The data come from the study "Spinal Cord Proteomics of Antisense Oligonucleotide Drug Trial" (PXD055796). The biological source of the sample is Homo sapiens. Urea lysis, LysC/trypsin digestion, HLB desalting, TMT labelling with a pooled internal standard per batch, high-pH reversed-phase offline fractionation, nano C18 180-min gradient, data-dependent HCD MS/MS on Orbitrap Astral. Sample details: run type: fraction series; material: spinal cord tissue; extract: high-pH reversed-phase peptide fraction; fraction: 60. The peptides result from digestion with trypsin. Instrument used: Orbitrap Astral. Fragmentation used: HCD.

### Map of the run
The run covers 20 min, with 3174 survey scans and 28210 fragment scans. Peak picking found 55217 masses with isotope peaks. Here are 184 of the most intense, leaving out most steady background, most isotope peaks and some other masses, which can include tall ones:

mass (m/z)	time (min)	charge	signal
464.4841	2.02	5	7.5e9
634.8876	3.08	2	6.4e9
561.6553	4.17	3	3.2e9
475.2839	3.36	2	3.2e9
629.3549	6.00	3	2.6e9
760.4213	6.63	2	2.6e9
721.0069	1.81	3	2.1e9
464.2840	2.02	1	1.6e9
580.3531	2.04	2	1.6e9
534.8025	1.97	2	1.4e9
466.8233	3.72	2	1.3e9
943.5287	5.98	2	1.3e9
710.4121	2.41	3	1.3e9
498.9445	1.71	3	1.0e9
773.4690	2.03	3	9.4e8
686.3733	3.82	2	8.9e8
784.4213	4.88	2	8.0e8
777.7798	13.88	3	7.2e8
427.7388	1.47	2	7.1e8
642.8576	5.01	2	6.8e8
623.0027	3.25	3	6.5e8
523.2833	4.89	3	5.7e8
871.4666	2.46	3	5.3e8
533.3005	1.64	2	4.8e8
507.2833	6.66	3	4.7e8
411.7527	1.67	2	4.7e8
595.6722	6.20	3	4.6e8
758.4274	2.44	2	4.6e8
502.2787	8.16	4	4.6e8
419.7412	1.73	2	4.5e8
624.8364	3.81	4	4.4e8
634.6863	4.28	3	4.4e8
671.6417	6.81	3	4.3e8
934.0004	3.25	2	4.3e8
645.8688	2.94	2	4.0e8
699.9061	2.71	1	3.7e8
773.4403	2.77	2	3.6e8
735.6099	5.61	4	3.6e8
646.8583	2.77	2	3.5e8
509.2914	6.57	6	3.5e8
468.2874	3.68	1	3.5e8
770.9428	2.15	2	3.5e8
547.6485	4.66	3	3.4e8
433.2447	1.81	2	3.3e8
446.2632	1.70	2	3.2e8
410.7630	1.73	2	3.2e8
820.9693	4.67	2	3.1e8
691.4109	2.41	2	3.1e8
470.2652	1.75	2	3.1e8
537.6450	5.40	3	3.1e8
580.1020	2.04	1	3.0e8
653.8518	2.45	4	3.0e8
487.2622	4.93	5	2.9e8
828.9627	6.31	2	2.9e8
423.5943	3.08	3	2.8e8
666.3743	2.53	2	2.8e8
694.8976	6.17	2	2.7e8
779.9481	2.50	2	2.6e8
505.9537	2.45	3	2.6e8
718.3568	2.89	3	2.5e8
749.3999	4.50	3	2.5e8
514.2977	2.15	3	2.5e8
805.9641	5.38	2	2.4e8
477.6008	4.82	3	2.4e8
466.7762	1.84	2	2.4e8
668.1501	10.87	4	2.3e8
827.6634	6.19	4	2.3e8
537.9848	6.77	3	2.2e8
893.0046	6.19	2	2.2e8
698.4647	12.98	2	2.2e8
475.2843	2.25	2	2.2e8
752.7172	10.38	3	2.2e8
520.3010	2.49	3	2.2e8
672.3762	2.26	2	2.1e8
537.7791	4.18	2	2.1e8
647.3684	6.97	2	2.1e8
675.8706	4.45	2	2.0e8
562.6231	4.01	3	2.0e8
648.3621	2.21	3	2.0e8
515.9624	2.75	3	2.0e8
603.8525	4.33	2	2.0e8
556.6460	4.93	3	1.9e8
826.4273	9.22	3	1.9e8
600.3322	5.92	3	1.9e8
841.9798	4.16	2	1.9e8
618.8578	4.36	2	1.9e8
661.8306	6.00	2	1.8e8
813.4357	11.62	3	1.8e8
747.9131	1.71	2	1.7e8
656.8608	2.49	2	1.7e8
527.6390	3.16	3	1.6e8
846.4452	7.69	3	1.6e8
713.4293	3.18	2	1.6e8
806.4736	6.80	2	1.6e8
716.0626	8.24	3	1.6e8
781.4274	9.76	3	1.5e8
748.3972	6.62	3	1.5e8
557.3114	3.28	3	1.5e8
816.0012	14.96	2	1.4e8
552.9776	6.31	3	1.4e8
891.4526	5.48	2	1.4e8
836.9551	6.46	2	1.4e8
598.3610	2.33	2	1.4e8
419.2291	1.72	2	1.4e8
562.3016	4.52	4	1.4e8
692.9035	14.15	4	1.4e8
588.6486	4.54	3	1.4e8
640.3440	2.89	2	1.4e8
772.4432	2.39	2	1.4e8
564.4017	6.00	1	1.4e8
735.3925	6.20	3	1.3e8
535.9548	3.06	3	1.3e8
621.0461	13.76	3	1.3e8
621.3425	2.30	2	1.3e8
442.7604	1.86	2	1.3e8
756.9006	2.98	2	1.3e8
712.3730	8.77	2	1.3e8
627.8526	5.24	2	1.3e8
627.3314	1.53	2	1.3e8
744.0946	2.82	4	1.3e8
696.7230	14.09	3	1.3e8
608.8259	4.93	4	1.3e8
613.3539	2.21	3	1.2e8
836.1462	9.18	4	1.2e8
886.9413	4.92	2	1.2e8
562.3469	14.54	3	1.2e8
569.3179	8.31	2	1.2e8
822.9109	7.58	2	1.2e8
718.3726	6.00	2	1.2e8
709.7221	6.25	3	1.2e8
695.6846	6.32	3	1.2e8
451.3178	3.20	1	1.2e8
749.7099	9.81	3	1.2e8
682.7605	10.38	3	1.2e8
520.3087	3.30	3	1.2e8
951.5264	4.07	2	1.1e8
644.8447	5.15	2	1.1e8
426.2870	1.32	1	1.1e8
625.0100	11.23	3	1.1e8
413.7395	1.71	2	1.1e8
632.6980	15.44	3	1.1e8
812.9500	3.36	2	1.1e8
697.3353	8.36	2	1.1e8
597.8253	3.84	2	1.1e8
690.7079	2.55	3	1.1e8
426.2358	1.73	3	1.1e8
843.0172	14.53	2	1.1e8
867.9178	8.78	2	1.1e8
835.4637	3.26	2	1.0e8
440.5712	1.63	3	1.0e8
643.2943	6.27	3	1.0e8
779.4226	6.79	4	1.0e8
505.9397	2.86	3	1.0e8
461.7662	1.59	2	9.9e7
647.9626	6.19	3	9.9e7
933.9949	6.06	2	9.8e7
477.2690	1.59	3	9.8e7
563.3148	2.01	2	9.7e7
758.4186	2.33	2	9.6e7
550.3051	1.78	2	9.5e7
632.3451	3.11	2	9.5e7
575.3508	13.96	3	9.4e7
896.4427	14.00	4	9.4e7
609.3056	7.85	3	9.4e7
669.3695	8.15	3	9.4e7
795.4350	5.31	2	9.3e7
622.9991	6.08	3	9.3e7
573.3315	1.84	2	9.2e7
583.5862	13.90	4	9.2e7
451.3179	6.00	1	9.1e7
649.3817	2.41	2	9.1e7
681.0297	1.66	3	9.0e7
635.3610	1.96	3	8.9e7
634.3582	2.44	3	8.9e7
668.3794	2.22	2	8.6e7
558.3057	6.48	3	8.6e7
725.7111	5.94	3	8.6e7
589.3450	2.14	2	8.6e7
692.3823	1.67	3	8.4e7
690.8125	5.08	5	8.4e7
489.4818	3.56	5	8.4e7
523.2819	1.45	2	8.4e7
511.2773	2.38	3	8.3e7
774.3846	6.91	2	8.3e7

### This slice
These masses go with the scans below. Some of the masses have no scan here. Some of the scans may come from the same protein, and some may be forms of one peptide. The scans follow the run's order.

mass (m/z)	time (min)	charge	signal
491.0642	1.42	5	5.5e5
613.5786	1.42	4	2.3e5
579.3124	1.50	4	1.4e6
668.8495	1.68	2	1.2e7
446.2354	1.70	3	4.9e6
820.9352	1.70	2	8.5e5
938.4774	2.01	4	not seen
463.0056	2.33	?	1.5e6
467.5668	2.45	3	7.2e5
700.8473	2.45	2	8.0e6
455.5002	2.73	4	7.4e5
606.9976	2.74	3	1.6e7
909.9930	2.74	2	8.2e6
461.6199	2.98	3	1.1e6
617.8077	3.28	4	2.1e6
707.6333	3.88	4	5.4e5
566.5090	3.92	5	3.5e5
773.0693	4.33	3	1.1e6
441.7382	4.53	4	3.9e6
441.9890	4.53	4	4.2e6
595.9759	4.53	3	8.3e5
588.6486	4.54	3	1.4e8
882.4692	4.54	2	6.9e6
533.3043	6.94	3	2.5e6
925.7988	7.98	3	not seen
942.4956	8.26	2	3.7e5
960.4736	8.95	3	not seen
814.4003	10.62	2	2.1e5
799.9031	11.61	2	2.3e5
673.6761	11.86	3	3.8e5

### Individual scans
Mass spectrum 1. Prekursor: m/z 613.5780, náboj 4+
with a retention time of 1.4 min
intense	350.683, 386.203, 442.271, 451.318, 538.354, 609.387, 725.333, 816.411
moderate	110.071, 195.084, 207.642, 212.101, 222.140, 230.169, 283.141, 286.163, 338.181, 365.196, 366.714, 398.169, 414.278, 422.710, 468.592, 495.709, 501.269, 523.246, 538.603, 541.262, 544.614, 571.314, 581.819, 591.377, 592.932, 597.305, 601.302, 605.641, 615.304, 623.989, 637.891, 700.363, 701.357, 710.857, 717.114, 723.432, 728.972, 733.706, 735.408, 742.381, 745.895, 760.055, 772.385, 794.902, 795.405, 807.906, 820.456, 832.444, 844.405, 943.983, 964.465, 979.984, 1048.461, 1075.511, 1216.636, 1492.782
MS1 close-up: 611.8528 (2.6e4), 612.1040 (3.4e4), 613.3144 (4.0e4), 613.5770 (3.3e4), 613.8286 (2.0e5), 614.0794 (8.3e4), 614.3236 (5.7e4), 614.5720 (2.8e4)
Interpreted peaks:
m/z 451.318: y1+ +K(tmtpro)
m/z 538.354: y2+ +S
m/z 609.387: y3+ +A
m/z 723.432: y4+ +N
m/z 442.271: b1+ +(tmtpro)-H
m/z 571.314: b2+ +E
m/z 286.163: b2++
m/z 700.363: b3+ +E
m/z 350.683: b3++
m/z 386.203: b4++ +A
m/z 816.411: b12++
m/z 544.614: b12+++
m/z 591.377: y3-H2O+
m/z 1216.636: y9-NH3+
m/z 832.444: y13-NH3++
m/z 601.302: b8-NH3++
m/z 807.906: b12-NH3++
m/z 414.278: a1+
m/z 212.101: NP internal
m/z 283.141: PNA internal
m/z 110.071: H immonium
What it could be:
1. (tmtpro)-HEEAPGHRPTTNPNASK(tmtpro): 99%
Protein: Cysteine and glycine-rich protein 1 (CSRP1, P21291)

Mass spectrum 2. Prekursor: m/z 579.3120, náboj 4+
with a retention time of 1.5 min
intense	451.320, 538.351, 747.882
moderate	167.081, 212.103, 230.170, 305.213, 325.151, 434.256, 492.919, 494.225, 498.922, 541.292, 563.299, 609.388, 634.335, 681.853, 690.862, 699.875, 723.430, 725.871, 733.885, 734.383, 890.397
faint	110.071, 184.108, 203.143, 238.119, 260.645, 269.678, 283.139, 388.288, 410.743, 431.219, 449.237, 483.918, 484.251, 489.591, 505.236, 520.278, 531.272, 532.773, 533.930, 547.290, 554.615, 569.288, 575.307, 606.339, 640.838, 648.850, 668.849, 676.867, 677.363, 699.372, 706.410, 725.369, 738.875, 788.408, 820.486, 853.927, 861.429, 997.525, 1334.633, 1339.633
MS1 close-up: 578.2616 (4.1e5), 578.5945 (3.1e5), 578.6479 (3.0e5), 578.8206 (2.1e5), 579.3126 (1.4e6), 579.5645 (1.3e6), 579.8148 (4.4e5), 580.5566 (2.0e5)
Compared with scan 1, the neutral mass is about 137.06 Da lighter. The peaks in common include that scan's y1+, y2+, y3+ and y4+. Moved by the same mass, divided by the ion's charge: scan 1's b2+ to 434.256 (b1+ here), b3+ to 563.299 (b2+ here), b12++ to 747.882 (b11++ here), b12+++ to 498.922 (b11+++ here).
Interpreted peaks:
m/z 451.320: y1+ +K(tmtpro)
m/z 538.351: y2+ +S
m/z 269.678: y2++
m/z 609.388: y3+ +A
m/z 723.430: y4+ +N
m/z 820.486: y5+ +P
m/z 410.743: y5++
m/z 434.256: b1+ +(tmtpro)-E
m/z 563.299: b2+ +E
m/z 634.335: b3+ +A
m/z 788.408: b5+ +PG
m/z 541.292: b7++ +HR
m/z 690.862: b10++ +PTT
m/z 747.882: b11++ +N
m/z 498.922: b11+++
m/z 531.272: b12+++ +P
m/z 569.288: b13+++ +N
m/z 706.410: y4-NH3+
m/z 532.773: b7-NH3++
m/z 681.853: b10-H2O++
m/z 738.875: b11-H2O++
m/z 606.339: a3+
m/z 184.108: NP-CO internal
m/z 212.103: NP internal
m/z 283.139: PNA internal
m/z 110.071: H immonium
m/z 305.213: whole tag
What it could be:
1. (tmtpro)-EEAPGHRPTTNPNASK(tmtpro): 99%
Protein: Cysteine and glycine-rich protein 1 (CSRP1, P21291)

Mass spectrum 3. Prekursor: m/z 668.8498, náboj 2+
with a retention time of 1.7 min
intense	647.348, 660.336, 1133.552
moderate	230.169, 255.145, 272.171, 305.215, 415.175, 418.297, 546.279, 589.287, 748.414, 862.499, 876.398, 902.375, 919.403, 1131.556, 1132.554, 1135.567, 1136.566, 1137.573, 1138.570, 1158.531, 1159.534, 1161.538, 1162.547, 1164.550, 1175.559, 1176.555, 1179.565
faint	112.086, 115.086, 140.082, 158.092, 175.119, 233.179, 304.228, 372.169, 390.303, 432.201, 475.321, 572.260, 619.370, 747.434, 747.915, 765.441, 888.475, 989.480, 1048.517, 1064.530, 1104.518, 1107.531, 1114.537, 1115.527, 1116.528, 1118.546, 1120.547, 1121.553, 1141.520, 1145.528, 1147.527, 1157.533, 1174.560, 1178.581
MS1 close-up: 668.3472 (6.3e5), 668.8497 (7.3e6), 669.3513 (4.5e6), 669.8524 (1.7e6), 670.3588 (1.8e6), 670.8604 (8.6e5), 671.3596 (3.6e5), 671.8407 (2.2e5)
Interpreted peaks:
m/z 175.119: y1+ +R
m/z 272.171: y2+ +P
m/z 432.201: y3+ +C(cam)
m/z 589.287: y4+ +R(cit)
m/z 919.403: y8+
m/z 418.297: b1+ +(tmtpro)-I
m/z 475.321: b2+ +G
m/z 619.370: b4+ +GS
m/z 748.414: b5+ +E
m/z 158.092: y1-NH3+
m/z 255.145: y2-NH3+
m/z 415.175: y3-NH3+
m/z 572.260: y4-NH3+
m/z 902.375: y8-NH3+
m/z 888.475: b6-NH3+
m/z 390.303: a1+
m/z 660.336: parent-NH3++
m/z 112.086: R-NH3 immonium
m/z 305.215: whole tag
What it could be:
1. (tmtpro)-IGGSER(cit)C(cam)PR: 90%
Protein: Cysteine and glycine-rich protein 1 (CSRP1, P21291)

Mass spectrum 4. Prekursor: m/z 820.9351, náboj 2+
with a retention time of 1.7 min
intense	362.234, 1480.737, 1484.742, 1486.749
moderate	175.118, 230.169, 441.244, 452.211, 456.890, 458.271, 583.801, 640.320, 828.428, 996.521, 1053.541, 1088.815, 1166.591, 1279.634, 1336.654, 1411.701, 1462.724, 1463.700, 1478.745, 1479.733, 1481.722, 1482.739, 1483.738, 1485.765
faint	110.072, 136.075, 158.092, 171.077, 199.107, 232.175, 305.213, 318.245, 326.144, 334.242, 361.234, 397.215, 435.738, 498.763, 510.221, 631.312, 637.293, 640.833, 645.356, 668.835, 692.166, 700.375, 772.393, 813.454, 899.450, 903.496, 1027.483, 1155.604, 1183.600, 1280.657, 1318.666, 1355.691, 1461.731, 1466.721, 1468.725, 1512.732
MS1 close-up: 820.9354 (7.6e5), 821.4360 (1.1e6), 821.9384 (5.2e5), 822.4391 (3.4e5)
Interpreted peaks:
m/z 175.118: y1+ +R
m/z 458.271: y4+ +P(ox)GL
m/z 700.375: y7+ +NGA
m/z 828.428: y9+ +GA
m/z 996.521: y11+ +PA
m/z 498.763: y11++
m/z 1053.541: y12+ +G
m/z 1166.591: y13+ +P(ox)
m/z 583.801: y13++
m/z 1279.634: y14+ +P(ox)
m/z 640.320: y14++
m/z 362.234: b1+ +(tmtpro)-G
m/z 645.356: b4+ +P(ox)P(ox)G
m/z 1183.600: b11+
m/z 158.092: y1-NH3+
m/z 441.244: y4-NH3+
m/z 1336.654: b13-NH3+
m/z 334.242: a1+
m/z 1155.604: a11+
m/z 452.211: P(ox)P(ox)GPA internal
m/z 305.213: whole tag
What it could be:
1. (tmtpro)-GP(ox)P(ox)GPAGANGAP(ox)GLR: 75%
Protein: Collagen alpha-1(III) chain (COL3A1, P02461), if the peptide is right

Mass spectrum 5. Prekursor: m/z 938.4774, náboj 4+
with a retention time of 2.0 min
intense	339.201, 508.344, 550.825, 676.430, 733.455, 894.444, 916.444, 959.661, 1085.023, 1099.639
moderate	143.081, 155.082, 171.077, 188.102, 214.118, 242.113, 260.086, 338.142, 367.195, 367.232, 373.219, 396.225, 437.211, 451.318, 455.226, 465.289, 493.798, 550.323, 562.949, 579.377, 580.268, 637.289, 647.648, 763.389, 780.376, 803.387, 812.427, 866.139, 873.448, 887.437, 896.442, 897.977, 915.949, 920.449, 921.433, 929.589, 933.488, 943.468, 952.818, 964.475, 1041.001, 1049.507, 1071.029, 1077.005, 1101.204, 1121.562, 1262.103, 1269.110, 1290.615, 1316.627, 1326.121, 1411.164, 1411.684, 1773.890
Interpreted peaks:
m/z 451.318: y1+ +K(tmtpro)
m/z 508.344: y2+ +G
m/z 579.377: y3+ +A
m/z 676.430: y4+ +P
m/z 733.455: y5+ +G
m/z 367.232: y5++
m/z 929.589: y7+ +PV
m/z 465.289: y7++
m/z 493.798: y8++ +G
m/z 260.086: b3+ +DGS
m/z 1411.684: b29++
m/z 943.468: b8-NH3+
m/z 1326.121: b27-NH3++
m/z 242.113: GSP internal
What it could be:
1. DGSPGGK(tmtpro)GDRGENGSPGAPGAPGHPGPPGPVGPAGK(tmtpro): 60%
Protein: Collagen alpha-1(III) chain (COL3A1, P02461), if the peptide is right

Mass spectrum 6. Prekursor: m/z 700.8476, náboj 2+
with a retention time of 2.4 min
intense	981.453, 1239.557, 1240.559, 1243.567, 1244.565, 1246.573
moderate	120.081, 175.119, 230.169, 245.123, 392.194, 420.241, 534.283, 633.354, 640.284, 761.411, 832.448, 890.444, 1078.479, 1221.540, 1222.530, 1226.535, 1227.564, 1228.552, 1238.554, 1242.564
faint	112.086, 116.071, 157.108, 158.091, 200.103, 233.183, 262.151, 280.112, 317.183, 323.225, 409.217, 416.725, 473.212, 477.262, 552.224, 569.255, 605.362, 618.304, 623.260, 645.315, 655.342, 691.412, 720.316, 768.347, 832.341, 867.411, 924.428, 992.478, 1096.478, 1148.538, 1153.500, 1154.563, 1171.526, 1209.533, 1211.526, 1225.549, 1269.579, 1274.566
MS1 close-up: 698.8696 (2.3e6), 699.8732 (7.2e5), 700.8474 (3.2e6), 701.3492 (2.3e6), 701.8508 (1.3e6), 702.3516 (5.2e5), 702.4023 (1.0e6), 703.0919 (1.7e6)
Interpreted peaks:
m/z 175.119: y1+ +R
m/z 262.151: y2+ +S
m/z 409.217: y3+ +F
m/z 569.255: y4+ +C(cam)
m/z 640.284: y5+ +A
m/z 768.347: y6+ +Q
m/z 867.411: y7+ +V
m/z 924.428: y8+ +G
m/z 981.453: y9+ +G
m/z 420.241: b1+ +(tmtpro)-D
m/z 477.262: b2+ +G
m/z 534.283: b3+ +G
m/z 633.354: b4+ +V
m/z 761.411: b5+ +Q
m/z 832.448: b6+ +A
m/z 992.478: b7+ +C(cam)
m/z 157.108: y1-H2O+
m/z 158.091: y1-NH3+
m/z 245.123: y2-NH3+
m/z 392.194: y3-NH3+
m/z 552.224: y4-NH3+
m/z 623.260: y5-NH3+
m/z 605.362: a4+
m/z 112.086: R-NH3 immonium
m/z 120.081: F immonium
What it could be:
1. (tmtpro)-DGGVQAC(cam)FSR: 99%
Protein: Guanine nucleotide-binding protein G(i) subunit alpha-3 (GNAI3, P08754)

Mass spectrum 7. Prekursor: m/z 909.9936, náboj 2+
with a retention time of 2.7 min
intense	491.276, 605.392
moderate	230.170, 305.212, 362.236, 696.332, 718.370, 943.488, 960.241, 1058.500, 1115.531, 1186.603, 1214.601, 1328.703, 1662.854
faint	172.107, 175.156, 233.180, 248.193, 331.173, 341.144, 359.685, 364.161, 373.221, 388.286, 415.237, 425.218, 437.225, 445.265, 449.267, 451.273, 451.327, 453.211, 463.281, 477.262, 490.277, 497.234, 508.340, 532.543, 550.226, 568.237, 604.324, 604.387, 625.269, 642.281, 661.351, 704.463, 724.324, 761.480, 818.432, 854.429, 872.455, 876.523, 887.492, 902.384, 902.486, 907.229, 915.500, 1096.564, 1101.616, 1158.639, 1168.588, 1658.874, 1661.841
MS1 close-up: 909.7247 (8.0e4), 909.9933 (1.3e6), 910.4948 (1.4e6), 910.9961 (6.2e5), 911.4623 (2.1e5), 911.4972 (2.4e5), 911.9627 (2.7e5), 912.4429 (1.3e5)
Interpreted peaks:
m/z 451.327: y1+ +K(tmtpro)
m/z 508.340: y2+ +G
m/z 605.392: y3+ +P
m/z 704.463: y4+ +V
m/z 761.480: y5+ +G
m/z 876.523: y6+ +D
m/z 1101.616: y9+ +PGA
m/z 1158.639: y10+ +G
m/z 1328.703: y12+ +P(ox)G
m/z 362.236: b1+ +(tmtpro)-G
m/z 491.276: b2+ +E
m/z 604.324: b3+ +P(ox)
m/z 661.351: b4+ +G
m/z 718.370: b5+ +G
m/z 872.455: b7+ +PG
m/z 943.488: b8+ +A
m/z 1058.500: b9+ +D
m/z 1115.531: b10+ +G
m/z 1214.601: b11+ +V
m/z 854.429: b7-H2O+
m/z 463.281: a2+
m/z 1186.603: a11+
m/z 341.144: PGAD internal
m/z 453.211: P(ox)GGPGA internal
m/z 497.234: PGADGV internal
m/z 305.212: whole tag
What it could be:
1. (tmtpro)-GEP(ox)GGPGADGVPGK(tmtpro): 90%
Protein: Collagen alpha-1(III) chain (COL3A1, P02461)

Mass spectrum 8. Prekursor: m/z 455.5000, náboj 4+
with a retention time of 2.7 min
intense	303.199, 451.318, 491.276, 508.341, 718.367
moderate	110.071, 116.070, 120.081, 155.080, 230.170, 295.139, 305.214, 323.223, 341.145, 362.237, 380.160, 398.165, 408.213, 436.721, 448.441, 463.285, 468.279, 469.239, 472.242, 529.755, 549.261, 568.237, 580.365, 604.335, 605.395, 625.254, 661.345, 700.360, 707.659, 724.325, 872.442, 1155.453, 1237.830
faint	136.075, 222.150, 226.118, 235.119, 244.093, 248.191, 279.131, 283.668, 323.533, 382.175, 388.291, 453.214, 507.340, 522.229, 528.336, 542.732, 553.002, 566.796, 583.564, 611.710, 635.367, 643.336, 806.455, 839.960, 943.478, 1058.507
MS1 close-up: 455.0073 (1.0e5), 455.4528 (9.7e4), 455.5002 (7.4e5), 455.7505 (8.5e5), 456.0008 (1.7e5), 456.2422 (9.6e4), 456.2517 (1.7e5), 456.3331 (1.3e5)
The same neutral mass as scan 7, at another charge and at about the same time. The peaks in common include scan 7's b4+, b5+, b7+, b8+, b9+, y1+, y2+ and y3+.
Interpreted peaks:
m/z 451.318: y1+ +K(tmtpro)
m/z 508.341: y2+ +G
m/z 605.395: y3+ +P
m/z 303.199: y3++
m/z 362.237: b1+ +(tmtpro)-G
m/z 491.276: b2+ +E
m/z 661.345: b4+ +P(ox)G
m/z 718.367: b5+ +G
m/z 872.442: b7+ +PG
m/z 943.478: b8+ +A
m/z 1058.507: b9+ +D
m/z 643.336: b4-H2O+
m/z 700.360: b5-H2O+
m/z 463.285: a2+
m/z 155.080: GP internal
m/z 226.118: PGA internal
m/z 244.093: GAD internal
m/z 341.145: PGAD internal
m/z 398.165: PGADG internal
m/z 305.214: whole tag
What it could be:
1. (tmtpro)-GEP(ox)GGPGADGVPGK(tmtpro): 75%
Protein: Collagen alpha-1(III) chain (COL3A1, P02461), if the peptide is right

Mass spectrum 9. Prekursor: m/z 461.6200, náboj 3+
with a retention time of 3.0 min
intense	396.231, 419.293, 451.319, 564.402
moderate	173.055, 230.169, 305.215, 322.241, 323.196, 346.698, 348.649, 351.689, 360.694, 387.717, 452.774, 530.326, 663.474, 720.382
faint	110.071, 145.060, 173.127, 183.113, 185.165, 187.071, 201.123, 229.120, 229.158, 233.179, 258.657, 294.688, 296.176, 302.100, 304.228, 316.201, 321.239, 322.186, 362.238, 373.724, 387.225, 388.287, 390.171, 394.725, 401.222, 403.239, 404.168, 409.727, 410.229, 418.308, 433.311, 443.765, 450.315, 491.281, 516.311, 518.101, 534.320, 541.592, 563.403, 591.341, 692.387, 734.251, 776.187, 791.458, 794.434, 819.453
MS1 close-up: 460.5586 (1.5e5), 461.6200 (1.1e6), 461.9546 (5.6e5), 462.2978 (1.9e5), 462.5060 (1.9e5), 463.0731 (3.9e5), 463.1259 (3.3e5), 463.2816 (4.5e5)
Interpreted peaks:
m/z 451.319: y1+ +K(tmtpro)
m/z 564.402: y2+ +L
m/z 663.474: y3+ +V
m/z 362.238: b1+ +(tmtpro)-G
m/z 591.341: b3+ +TQ
m/z 720.382: b4+ +E
m/z 819.453: b5+ +V
m/z 433.311: y1-H2O+
m/z 692.387: a4+
m/z 791.458: a5+
m/z 305.215: whole tag
What it could be:
1. (tmtpro)-GTQEVLK(tmtpro): 95%
Protein: Leucine-rich repeat-containing protein 40 (LRRC40, Q9H9A6)

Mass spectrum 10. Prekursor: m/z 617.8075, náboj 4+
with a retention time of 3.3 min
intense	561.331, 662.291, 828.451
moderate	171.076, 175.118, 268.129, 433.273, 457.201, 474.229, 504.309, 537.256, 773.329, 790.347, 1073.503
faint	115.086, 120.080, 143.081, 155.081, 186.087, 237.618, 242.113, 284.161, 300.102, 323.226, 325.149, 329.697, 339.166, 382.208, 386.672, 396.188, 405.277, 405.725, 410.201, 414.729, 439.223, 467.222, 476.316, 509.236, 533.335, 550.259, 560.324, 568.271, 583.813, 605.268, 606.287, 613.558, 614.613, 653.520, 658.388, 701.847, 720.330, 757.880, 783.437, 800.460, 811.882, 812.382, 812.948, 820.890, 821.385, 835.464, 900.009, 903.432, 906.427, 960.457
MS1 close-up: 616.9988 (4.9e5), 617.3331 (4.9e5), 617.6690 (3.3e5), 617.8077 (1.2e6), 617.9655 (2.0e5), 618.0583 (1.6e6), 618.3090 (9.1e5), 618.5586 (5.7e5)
Interpreted peaks:
m/z 175.118: y1+ +R
m/z 474.229: y4+ +P(ox)GE
m/z 237.618: y4++
m/z 605.268: y5+ +M
m/z 662.291: y6+ +G
m/z 790.347: y7+ +Q
m/z 903.432: y8+ +L
m/z 960.457: y9+ +G
m/z 1073.503: y10+ +P(ox)
m/z 537.256: y10++
m/z 820.890: y17++
m/z 433.273: b2+ +(tmtpro)-GA
m/z 504.309: b3+ +A
m/z 561.331: b4+ +G
m/z 658.388: b5+ +P
m/z 828.451: b7+ +P(ox)G
m/z 457.201: y4-NH3+
m/z 773.329: y7-NH3+
m/z 386.672: y7-H2O++
m/z 811.882: y17-H2O++
m/z 812.382: y17-NH3++
m/z 405.277: a2+
m/z 476.316: a3+
m/z 533.335: a4+
m/z 800.460: a7+
m/z 613.558: parent-NH3++++
m/z 115.086: AA-CO internal
m/z 143.081: AA internal
m/z 155.081: GP internal
m/z 171.076: P(ox)G internal
m/z 186.087: QG internal
m/z 242.113: P(ox)GA internal
m/z 268.129: GPP(ox) internal
m/z 284.161: P(ox)GL internal
m/z 325.149: GPP(ox)G internal
m/z 339.166: AGPP(ox) internal
m/z 410.201: PP(ox)GAA internal
m/z 467.222: PP(ox)GAAG internal
m/z 509.236: P(ox)GPP(ox)GA internal
What it could be:
1. (tmtpro)-GAAGPP(ox)GPP(ox)GAAGTP(ox)GLQGMP(ox)GER: 70%
Protein: Collagen alpha-1(III) chain (COL3A1, P02461), if the peptide is right

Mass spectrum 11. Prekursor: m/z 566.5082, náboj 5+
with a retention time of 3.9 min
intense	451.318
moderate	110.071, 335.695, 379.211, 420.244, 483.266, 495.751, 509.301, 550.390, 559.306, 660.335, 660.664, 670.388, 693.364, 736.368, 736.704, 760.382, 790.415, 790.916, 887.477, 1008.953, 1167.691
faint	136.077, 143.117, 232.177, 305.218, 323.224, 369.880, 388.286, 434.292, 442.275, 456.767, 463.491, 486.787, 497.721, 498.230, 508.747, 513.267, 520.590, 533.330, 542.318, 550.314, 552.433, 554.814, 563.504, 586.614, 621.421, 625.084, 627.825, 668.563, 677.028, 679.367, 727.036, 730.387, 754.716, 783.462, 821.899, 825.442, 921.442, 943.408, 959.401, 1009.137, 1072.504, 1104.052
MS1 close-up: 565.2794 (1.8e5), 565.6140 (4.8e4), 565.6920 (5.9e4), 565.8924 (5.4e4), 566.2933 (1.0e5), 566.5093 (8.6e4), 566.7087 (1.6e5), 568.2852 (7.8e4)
Interpreted peaks:
m/z 451.318: y1+ +K(tmtpro)
m/z 550.390: y2+ +V
m/z 621.421: y3+ +A
m/z 790.415: y11++
m/z 420.244: b1+ +(tmtpro)-D
m/z 533.330: b2+ +L
m/z 670.388: b3+ +H
m/z 335.695: b3++
m/z 783.462: b4+ +I
m/z 379.211: b7+++ +QSH
m/z 660.335: b14+++
m/z 693.364: b15+++ +V
m/z 1104.052: b16++ +E
m/z 736.368: b16+++
m/z 434.292: y1-NH3+
m/z 559.306: b7-H2O++
m/z 110.071: H immonium
m/z 660.664: b14+++ M+1
m/z 736.704: b16+++ M+1
m/z 790.916: y11++ M+1
What it could be:
1. (tmtpro)-DLHIQSHISENRDEVEAVK(tmtpro) via the M+1 peak: 99%
Protein: Guanine deaminase (GDA, Q9Y2T3)

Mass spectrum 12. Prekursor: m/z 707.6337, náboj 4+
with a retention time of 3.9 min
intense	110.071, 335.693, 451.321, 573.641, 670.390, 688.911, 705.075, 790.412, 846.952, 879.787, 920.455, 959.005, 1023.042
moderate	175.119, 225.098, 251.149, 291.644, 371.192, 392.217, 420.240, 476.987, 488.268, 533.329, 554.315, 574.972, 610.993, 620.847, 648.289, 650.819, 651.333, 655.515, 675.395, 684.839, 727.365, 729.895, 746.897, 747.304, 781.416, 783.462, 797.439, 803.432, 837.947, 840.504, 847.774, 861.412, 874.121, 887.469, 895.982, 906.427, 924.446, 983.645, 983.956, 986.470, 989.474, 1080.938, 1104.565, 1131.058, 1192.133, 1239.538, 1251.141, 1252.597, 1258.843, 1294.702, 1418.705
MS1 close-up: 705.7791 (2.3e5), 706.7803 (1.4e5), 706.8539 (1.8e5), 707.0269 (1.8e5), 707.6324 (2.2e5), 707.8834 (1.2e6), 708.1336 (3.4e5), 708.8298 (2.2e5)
Interpreted peaks:
m/z 451.321: y1+ +K(tmtpro)
m/z 746.897: y10++
m/z 790.412: y11++ +S
m/z 846.952: y12++ +I
m/z 959.005: y14++ +SH
m/z 1023.042: y15++ +Q
m/z 803.432: y18+++ +LHI
m/z 420.240: b1+ +(tmtpro)-D
m/z 533.329: b2+ +L
m/z 670.390: b3+ +H
m/z 335.693: b3++
m/z 783.462: b4+ +I
m/z 781.416: y11-H2O++
m/z 837.947: y12-H2O++
m/z 1131.058: b17-NH3++
m/z 110.071: H immonium
What it could be:
1. (tmtpro)-DLHIQSHISENRDEVEAVK(tmtpro): 99%
Protein: Guanine deaminase (GDA, Q9Y2T3)

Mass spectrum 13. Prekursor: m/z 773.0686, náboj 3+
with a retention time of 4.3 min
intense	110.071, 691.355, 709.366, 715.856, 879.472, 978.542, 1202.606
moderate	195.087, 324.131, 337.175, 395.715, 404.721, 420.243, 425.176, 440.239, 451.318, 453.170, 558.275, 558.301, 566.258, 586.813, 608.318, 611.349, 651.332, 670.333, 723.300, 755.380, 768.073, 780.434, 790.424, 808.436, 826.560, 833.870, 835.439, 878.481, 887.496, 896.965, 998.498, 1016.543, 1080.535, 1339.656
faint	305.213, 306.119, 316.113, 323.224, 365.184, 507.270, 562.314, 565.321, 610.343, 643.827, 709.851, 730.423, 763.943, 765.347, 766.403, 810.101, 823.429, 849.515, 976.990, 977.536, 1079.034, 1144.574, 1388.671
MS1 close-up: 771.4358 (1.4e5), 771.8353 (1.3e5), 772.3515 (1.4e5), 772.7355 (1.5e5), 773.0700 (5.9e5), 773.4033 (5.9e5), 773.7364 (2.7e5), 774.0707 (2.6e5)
Interpreted peaks:
m/z 451.318: y1+ +K(tmtpro)
m/z 611.349: y2+ +C(cam)
m/z 887.496: y4+ +IY
m/z 1016.543: y5+ +E
m/z 1202.606: y7+ +GE
m/z 1339.656: y8+ +H
m/z 670.333: y8++
m/z 755.380: y10++ +AV
m/z 420.243: b1+ +(tmtpro)-D
m/z 507.270: b2+ +S
m/z 608.318: b3+ +T
m/z 709.366: b4+ +T
m/z 808.436: b5+ +V
m/z 879.472: b6+ +A
m/z 978.542: b7+ +V
m/z 558.301: b8++ +H
m/z 586.813: b9++ +G
m/z 651.332: b10++ +E
m/z 715.856: b11++ +E
m/z 896.965: y13-H2O++
m/z 691.355: b4-H2O+
m/z 790.424: b5-H2O+
m/z 195.087: HG internal
m/z 306.119: HGE-H2O internal
m/z 316.113: GEE internal
m/z 324.131: HGE internal
m/z 453.170: HGEE internal
m/z 110.071: H immonium
m/z 305.213: whole tag
What it could be:
1. (tmtpro)-DSTTVAVHGEEIYC(cam)K(tmtpro): 99%
Protein: Cysteine and glycine-rich protein 1 (CSRP1, P21291)

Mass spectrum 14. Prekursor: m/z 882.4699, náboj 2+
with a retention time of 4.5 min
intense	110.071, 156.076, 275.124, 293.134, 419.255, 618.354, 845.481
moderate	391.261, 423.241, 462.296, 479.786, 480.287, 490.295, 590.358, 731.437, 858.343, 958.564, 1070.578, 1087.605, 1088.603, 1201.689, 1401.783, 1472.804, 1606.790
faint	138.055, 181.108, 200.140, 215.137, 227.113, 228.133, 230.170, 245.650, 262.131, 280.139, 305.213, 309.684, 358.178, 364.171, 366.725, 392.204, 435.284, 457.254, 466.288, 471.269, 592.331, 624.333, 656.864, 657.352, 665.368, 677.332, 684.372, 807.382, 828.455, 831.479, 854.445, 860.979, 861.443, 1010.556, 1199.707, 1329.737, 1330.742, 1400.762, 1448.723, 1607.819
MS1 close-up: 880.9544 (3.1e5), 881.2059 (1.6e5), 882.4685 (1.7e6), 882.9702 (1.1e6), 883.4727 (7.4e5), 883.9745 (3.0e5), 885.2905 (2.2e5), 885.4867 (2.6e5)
Interpreted peaks:
m/z 156.076: y1+ +H
m/z 293.134: y2+ +H
m/z 364.171: y3+ +A
m/z 677.332: y6+ +LEA
m/z 419.255: b1+ +(tmtpro)-N
m/z 490.295: b2+ +A
m/z 618.354: b3+ +Q
m/z 731.437: b4+ +L
m/z 845.481: b5+ +N
m/z 958.564: b6+ +I
m/z 1087.605: b7+ +E
m/z 1329.737: b9+ +LE
m/z 1400.762: b10+ +A
m/z 275.124: y2-H2O+
m/z 828.455: b5-NH3+
m/z 1070.578: b7-NH3+
m/z 391.261: a1+
m/z 462.296: a2+
m/z 590.358: a3+
m/z 200.140: LN-CO internal
m/z 228.133: LN internal
m/z 280.139: AAH internal
m/z 110.071: H immonium
m/z 305.213: whole tag
m/z 1330.742: b9+ M+1
What it could be:
1. (tmtpro)-NAQLNIELEAAHH: 99%
Protein: Nicotinamide phosphoribosyltransferase (NAMPT, P43490)

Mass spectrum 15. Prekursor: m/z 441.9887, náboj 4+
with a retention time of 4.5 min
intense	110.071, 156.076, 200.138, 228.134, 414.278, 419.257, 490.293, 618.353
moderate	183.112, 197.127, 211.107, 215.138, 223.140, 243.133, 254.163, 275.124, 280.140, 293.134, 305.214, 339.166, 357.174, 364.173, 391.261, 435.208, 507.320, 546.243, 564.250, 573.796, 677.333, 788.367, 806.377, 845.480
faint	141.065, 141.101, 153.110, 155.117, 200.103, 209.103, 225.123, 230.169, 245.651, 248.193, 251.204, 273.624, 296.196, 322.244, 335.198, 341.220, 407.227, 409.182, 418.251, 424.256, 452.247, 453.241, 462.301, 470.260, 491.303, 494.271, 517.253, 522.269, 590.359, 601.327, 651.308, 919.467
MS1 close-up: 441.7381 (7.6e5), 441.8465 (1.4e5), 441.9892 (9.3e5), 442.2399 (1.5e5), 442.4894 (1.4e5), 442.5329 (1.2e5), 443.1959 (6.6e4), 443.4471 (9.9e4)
Interpreted peaks:
m/z 156.076: y1+ +H
m/z 293.134: y2+ +H
m/z 364.173: y3+ +A
m/z 435.208: y4+ +A
m/z 564.250: y5+ +E
m/z 677.333: y6+ +L
m/z 339.166: y6++
m/z 806.377: y7+ +E
m/z 919.467: y8+ +I
m/z 517.253: y9++ +N
m/z 573.796: y10++ +L
m/z 419.257: b1+ +(tmtpro)-N
m/z 490.293: b2+ +A
m/z 618.353: b3+ +Q
m/z 845.480: b5+ +LN
m/z 275.124: y2-H2O+
m/z 546.243: y5-H2O+
m/z 273.624: y5-H2O++
m/z 788.367: y7-H2O+
m/z 601.327: b3-NH3+
m/z 391.261: a1+
m/z 462.301: a2+
m/z 590.359: a3+
m/z 200.103: AQ internal
m/z 200.138: LN-CO internal
m/z 209.103: AH internal
m/z 215.138: IE-CO internal
m/z 225.123: IE-H2O internal
m/z 228.134: LN internal
m/z 243.133: IE internal
m/z 280.140: AAH internal
m/z 341.220: LNI internal
m/z 357.174: NIE internal
m/z 409.182: EAAH internal
m/z 470.260: LNIE internal
m/z 110.071: H immonium
m/z 305.214: whole tag
What it could be:
1. (tmtpro)-NAQLNIELEAAHH via the M+1 peak: 99%
Protein: Nicotinamide phosphoribosyltransferase (NAMPT, P43490)

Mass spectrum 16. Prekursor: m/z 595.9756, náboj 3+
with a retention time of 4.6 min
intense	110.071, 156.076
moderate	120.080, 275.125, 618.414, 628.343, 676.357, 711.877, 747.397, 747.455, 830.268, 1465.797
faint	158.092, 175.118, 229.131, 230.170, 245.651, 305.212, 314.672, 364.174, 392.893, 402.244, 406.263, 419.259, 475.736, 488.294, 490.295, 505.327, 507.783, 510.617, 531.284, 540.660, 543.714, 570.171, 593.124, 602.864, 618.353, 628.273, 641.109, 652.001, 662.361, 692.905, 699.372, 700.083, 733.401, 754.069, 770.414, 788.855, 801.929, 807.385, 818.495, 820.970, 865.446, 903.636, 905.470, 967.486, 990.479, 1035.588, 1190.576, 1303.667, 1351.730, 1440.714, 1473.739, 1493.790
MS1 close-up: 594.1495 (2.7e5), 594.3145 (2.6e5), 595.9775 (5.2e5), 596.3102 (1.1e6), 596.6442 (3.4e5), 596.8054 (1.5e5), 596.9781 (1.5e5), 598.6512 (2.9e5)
Relative to scan 14, this peptide measures about 21.98 Da heavier. The peaks in common include scan 14's b1+, b2+, b3+, y1+ and y3+. Shifted by that mass: that scan's b9+ to 1351.730.
Interpreted peaks:
m/z 156.076: y1+ +H
m/z 364.174: y3+ +AH
m/z 419.259: b1+ +(tmtpro)-N
m/z 490.295: b2+ +A
m/z 618.353: b3+ +Q
m/z 1351.730: b9+
m/z 1493.790: b11+ +AA
m/z 275.125: y2-H2O+
m/z 1465.797: a11+
m/z 110.071: H immonium
m/z 305.212: whole tag
What it could be:
1. (tmtpro)-NAQLNIELEAAHH and a sodium ion in place of a proton (+21.982 Da), position not fixed by the fragments: 90%
Protein: Nicotinamide phosphoribosyltransferase (NAMPT, P43490)

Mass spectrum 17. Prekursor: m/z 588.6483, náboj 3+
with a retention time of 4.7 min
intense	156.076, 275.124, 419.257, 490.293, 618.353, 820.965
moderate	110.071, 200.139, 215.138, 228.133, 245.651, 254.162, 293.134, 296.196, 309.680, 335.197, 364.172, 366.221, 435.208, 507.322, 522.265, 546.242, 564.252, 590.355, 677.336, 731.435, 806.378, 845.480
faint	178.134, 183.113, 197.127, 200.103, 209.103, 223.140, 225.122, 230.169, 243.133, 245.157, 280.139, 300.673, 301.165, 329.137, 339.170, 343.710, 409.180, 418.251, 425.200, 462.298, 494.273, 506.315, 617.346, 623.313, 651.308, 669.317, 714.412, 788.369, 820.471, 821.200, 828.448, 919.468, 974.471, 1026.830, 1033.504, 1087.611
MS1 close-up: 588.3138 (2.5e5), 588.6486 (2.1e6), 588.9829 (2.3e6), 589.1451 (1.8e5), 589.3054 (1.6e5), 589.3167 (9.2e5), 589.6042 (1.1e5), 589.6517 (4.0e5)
Same neutral mass as scan 14, in a different charge state and at about the same time. Shared peaks include scan 14's b3+, b4+, b5+, b7+, y1+, y2+, y3+ and y6+.
Interpreted peaks:
m/z 156.076: y1+ +H
m/z 293.134: y2+ +H
m/z 364.172: y3+ +A
m/z 435.208: y4+ +A
m/z 564.252: y5+ +E
m/z 677.336: y6+ +L
m/z 339.170: y6++
m/z 806.378: y7+ +E
m/z 919.468: y8+ +I
m/z 1033.504: y9+ +N
m/z 419.257: b1+ +(tmtpro)-N
m/z 490.293: b2+ +A
m/z 618.353: b3+ +Q
m/z 731.435: b4+ +L
m/z 845.480: b5+ +N
m/z 1087.611: b7+ +IE
m/z 275.124: y2-H2O+
m/z 546.242: y5-H2O+
m/z 788.369: y7-H2O+
m/z 714.412: b4-NH3+
m/z 828.448: b5-NH3+
m/z 462.298: a2+
m/z 590.355: a3+
m/z 200.103: AQ internal
m/z 200.139: LN-CO internal
m/z 209.103: AH internal
m/z 215.138: IE-CO internal
m/z 225.122: IE-H2O internal
m/z 228.133: LN internal
m/z 243.133: IE internal
m/z 280.139: AAH internal
m/z 409.180: EAAH internal
m/z 110.071: H immonium
What it could be:
1. (tmtpro)-NAQLNIELEAAHH: 99%
Protein: Nicotinamide phosphoribosyltransferase (NAMPT, P43490)

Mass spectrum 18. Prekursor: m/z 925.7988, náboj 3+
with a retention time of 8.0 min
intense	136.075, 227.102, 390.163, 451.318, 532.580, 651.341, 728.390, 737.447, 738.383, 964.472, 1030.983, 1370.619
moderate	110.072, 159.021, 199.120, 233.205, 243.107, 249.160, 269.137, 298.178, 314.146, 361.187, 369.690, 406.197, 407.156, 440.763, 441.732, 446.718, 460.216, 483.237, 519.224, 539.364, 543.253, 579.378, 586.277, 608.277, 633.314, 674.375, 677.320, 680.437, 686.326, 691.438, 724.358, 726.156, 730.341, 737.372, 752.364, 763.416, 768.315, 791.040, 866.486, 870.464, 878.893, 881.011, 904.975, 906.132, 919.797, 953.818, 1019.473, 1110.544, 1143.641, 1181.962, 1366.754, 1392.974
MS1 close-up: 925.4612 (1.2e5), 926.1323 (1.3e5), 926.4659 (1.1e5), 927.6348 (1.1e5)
Interpreted peaks:
m/z 451.318: y1+ +K(tmtpro)
m/z 579.378: y2+ +Q
m/z 680.437: y3+ +T
m/z 737.447: y4+ +G
m/z 866.486: y5+ +E
m/z 651.341: b3+ +(tmtpro)-M(ox)QA
m/z 738.383: b4+ +S
m/z 964.472: b6+ +PE
m/z 1370.619: b9+ +YQD
m/z 674.375: b4-CH4SO+
m/z 919.797: parent-NH3+++
m/z 390.163: PEY internal
m/z 406.197: YLE internal
m/z 407.156: YQD internal
m/z 136.075: Y immonium
What it could be:
1. (tmtpro)-M(ox)QASPEYQDYVYLEGTQK(tmtpro) via the M+1 peak: 99%
Protein: Rho GTPase-activating protein 35 (ARHGAP35, Q9NRY4)

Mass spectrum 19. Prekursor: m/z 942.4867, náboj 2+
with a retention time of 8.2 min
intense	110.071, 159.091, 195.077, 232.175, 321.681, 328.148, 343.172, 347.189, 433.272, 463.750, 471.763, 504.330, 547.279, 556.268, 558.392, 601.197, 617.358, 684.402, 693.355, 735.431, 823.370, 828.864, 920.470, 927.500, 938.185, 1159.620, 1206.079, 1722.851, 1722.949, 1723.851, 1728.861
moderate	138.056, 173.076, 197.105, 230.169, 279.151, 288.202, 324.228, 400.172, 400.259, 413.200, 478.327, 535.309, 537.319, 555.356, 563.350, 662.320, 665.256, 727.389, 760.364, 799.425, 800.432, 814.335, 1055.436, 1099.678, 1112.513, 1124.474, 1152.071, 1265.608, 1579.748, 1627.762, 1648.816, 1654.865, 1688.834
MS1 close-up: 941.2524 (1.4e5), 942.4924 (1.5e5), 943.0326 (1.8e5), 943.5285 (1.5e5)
Interpreted peaks:
m/z 288.202: y2+ +IR
m/z 555.356: y5+ +LGP
m/z 684.402: y6+ +E
m/z 799.425: y7+ +D
m/z 727.389: b4+
What it could be:
1. (tmtpro)-TSFSVGSDDELGPIR: 70%
Protein: Rho GTPase-activating protein 35 (ARHGAP35, Q9NRY4), if the peptide is right

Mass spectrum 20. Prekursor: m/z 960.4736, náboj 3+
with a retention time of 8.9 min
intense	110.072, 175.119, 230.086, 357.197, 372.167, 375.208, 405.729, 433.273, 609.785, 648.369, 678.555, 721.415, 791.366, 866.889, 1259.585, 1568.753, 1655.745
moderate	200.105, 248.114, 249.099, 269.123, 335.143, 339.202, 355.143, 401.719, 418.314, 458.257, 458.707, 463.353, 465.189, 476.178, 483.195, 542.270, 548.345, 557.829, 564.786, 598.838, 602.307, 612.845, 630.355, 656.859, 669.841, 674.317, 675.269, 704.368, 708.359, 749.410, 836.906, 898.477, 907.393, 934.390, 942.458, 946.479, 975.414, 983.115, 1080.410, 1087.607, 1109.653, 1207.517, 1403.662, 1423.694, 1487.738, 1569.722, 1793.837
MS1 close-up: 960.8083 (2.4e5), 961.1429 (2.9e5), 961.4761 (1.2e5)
Interpreted peaks:
m/z 175.119: y1+ +R
m/z 791.366: y6+
m/z 1207.517: y10+
m/z 1568.753: y13+ +FLT
m/z 1655.745: y14+ +S
m/z 1259.585: y22++
m/z 433.273: b2+ +(tmtpro)-GA
m/z 648.369: b4+ +QS
m/z 749.410: b5+ +T
m/z 1087.607: b8+ +PIQ
m/z 612.845: b9++ +H
m/z 675.269: y5-NH3+
m/z 975.414: y8-H2O+
m/z 1403.662: y12-H2O+
m/z 630.355: b4-H2O+
m/z 721.415: a5+
m/z 339.202: PIQ internal
m/z 372.167: HSF internal
m/z 110.072: H immonium
What it could be:
1. (tmtpro)-GAQSTPIQHSFLTDVSDVQEMER: 90%
Protein: Coiled-coil domain-containing protein 28A (CCDC28A, Q8IWP9)

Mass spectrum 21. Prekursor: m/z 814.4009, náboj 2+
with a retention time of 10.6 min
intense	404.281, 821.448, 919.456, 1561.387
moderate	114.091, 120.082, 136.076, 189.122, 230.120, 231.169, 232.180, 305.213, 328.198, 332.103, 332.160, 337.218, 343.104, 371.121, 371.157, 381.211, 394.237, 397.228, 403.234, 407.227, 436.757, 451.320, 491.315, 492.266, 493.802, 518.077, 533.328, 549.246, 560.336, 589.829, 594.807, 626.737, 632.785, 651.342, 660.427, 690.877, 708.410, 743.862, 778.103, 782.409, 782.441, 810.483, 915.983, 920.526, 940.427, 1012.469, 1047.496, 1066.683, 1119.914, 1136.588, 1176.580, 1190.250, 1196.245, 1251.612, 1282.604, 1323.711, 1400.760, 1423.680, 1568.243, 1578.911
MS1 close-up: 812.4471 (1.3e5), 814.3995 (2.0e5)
Interpreted peaks:
m/z 189.122: y2+ +AV
m/z 404.281: b1+ +(tmtpro)-V
m/z 491.315: b2+ +S
m/z 651.342: b3+ +C(cam)
m/z 821.448: b5+ +LG
m/z 920.526: b6+ +V
m/z 1136.588: b8+ +TD
m/z 1251.612: b9+ +D
m/z 305.213: whole tag
What it could be:
1. (tmtpro)-VSC(cam)LGVTDDGMAV: 99%
Protein: Guanine nucleotide-binding protein G(I)/G(S)/G(T) subunit beta-2 (GNB2, P62879) (or a close relative)

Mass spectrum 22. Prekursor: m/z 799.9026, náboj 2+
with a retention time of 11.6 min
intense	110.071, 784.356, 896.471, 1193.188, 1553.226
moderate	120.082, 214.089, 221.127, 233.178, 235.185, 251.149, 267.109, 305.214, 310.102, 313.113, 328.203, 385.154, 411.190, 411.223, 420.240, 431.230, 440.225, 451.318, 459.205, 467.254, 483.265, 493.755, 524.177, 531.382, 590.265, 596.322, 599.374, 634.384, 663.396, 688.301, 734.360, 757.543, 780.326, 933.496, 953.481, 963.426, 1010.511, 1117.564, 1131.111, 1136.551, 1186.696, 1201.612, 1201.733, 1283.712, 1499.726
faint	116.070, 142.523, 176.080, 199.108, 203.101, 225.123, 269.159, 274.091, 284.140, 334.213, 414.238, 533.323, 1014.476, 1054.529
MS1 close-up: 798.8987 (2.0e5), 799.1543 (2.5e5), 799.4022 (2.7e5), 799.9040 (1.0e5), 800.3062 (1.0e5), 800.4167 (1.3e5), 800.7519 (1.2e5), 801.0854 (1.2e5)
Interpreted peaks:
m/z 269.159: y2+ +HL
m/z 420.240: b1+ +(tmtpro)-D
m/z 533.323: b2+ +L
m/z 634.384: b3+ +T
m/z 896.471: b5+ +FD
m/z 953.481: b6+ +G
m/z 1054.529: b7+ +T
m/z 1201.612: b8+ +F
m/z 734.360: b10++ +EH
m/z 251.149: y2-H2O+
m/z 110.071: H immonium
m/z 120.082: F immonium
m/z 305.214: whole tag
What it could be:
1. (tmtpro)-DLTFDGTFEHL: 99%
Protein: Plexin-B1 (PLXNB1, O43157)

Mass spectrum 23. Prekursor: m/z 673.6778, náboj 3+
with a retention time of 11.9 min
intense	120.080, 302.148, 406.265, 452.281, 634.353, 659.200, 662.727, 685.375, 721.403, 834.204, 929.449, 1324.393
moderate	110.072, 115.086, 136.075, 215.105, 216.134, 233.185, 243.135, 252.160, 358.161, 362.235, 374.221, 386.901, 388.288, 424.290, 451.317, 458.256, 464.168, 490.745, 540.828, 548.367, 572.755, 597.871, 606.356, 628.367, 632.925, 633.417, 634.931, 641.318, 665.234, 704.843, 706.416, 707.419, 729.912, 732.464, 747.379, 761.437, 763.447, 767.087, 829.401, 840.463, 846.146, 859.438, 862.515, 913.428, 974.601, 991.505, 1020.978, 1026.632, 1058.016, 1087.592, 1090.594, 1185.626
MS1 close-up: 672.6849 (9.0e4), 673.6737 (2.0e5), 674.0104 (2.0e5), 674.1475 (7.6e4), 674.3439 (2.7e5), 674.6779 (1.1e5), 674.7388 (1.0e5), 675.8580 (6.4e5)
Interpreted peaks:
m/z 302.148: y2+ +PW
m/z 458.256: y3+ +R
m/z 628.367: y5+ +GI
m/z 685.375: y6+ +G
m/z 929.449: y8+ +DE
m/z 406.265: b1+ +(tmtpro)-T
m/z 634.353: b3+ +PM
m/z 991.505: b6+ +LED
m/z 1090.594: b7+ +V
m/z 859.438: b13++
m/z 606.356: a3+
m/z 358.161: LED internal
What it could be:
1. (tmtpro)-TPMLEDVDEGGIRPW: 98%
Protein: Plexin-B1 (PLXNB1, O43157)

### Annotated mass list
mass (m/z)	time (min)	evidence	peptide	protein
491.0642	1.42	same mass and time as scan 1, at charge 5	(tmtpro)-HEEAPGHRPTTNPNASK(tmtpro)	CSRP1
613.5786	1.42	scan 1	(tmtpro)-HEEAPGHRPTTNPNASK(tmtpro)	CSRP1
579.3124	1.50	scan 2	(tmtpro)-EEAPGHRPTTNPNASK(tmtpro)	CSRP1
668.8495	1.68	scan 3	(tmtpro)-IGGSER(cit)C(cam)PR	CSRP1
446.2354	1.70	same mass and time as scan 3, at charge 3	(tmtpro)-IGGSER(cit)C(cam)PR	CSRP1
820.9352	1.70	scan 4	(tmtpro)-GP(ox)P(ox)GPAGANGAP(ox)GLR (uncertain)	COL3A1, if the peptide is right
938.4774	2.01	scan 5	DGSPGGK(tmtpro)GDRGENGSPGAPGAPGHPGPPGPVGPAGK(tmtpro) (uncertain)	COL3A1, if the peptide is right
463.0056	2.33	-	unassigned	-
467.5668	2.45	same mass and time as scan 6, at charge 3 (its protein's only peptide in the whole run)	(tmtpro)-DGGVQAC(cam)FSR	GNAI3 (rests on one peptide)
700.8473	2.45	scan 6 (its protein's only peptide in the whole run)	(tmtpro)-DGGVQAC(cam)FSR	GNAI3 (rests on one peptide)
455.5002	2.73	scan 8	(tmtpro)-GEP(ox)GGPGADGVPGK(tmtpro) (uncertain)	COL3A1, if the peptide is right
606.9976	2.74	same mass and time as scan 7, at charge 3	(tmtpro)-GEP(ox)GGPGADGVPGK(tmtpro)	COL3A1
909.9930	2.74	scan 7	(tmtpro)-GEP(ox)GGPGADGVPGK(tmtpro)	COL3A1
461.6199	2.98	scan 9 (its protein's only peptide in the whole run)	(tmtpro)-GTQEVLK(tmtpro)	LRRC40 (rests on one peptide)
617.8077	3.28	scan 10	(tmtpro)-GAAGPP(ox)GPP(ox)GAAGTP(ox)GLQGMP(ox)GER (uncertain)	COL3A1, if the peptide is right
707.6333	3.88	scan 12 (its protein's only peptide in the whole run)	(tmtpro)-DLHIQSHISENRDEVEAVK(tmtpro)	GDA (rests on one peptide)
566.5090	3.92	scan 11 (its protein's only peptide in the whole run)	(tmtpro)-DLHIQSHISENRDEVEAVK(tmtpro) via the M+1 peak	GDA (rests on one peptide)
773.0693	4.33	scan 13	(tmtpro)-DSTTVAVHGEEIYC(cam)K(tmtpro)	CSRP1
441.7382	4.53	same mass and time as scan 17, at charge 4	(tmtpro)-NAQLNIELEAAHH	NAMPT
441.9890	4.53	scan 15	(tmtpro)-NAQLNIELEAAHH via the M+1 peak	NAMPT
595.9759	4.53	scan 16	(tmtpro)-NAQLNIELEAAHH + a sodium ion in place of a proton (+21.982 Da) (site open)	NAMPT
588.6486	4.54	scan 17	(tmtpro)-NAQLNIELEAAHH	NAMPT
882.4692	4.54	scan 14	(tmtpro)-NAQLNIELEAAHH	NAMPT
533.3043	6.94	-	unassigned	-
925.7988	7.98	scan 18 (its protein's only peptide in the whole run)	(tmtpro)-M(ox)QASPEYQDYVYLEGTQK(tmtpro) via the M+1 peak	ARHGAP35 (rests on one peptide)
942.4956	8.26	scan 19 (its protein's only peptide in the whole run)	(tmtpro)-TSFSVGSDDELGPIR (uncertain)	ARHGAP35, if the peptide is right (rests on one peptide)
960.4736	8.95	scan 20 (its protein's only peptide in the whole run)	(tmtpro)-GAQSTPIQHSFLTDVSDVQEMER	CCDC28A (rests on one peptide)
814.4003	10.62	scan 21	(tmtpro)-VSC(cam)LGVTDDGMAV	GNB2 (or a close relative)
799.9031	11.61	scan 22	(tmtpro)-DLTFDGTFEHL	PLXNB1
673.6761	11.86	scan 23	(tmtpro)-TPMLEDVDEGGIRPW	PLXNB1

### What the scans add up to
- Scans 1, 2, 3 and 13: 4 peptides of Cysteine and glycine-rich protein 1 (CSRP1, P21291). These scans cover residues 45-59, 92-108 and 113-121 of its 193 residues.
- Scans 22 and 23: 2 peptides of Plexin-B1 (PLXNB1, O43157). These scans cover residues 456-466 and 1870-1884 of its 2135 residues.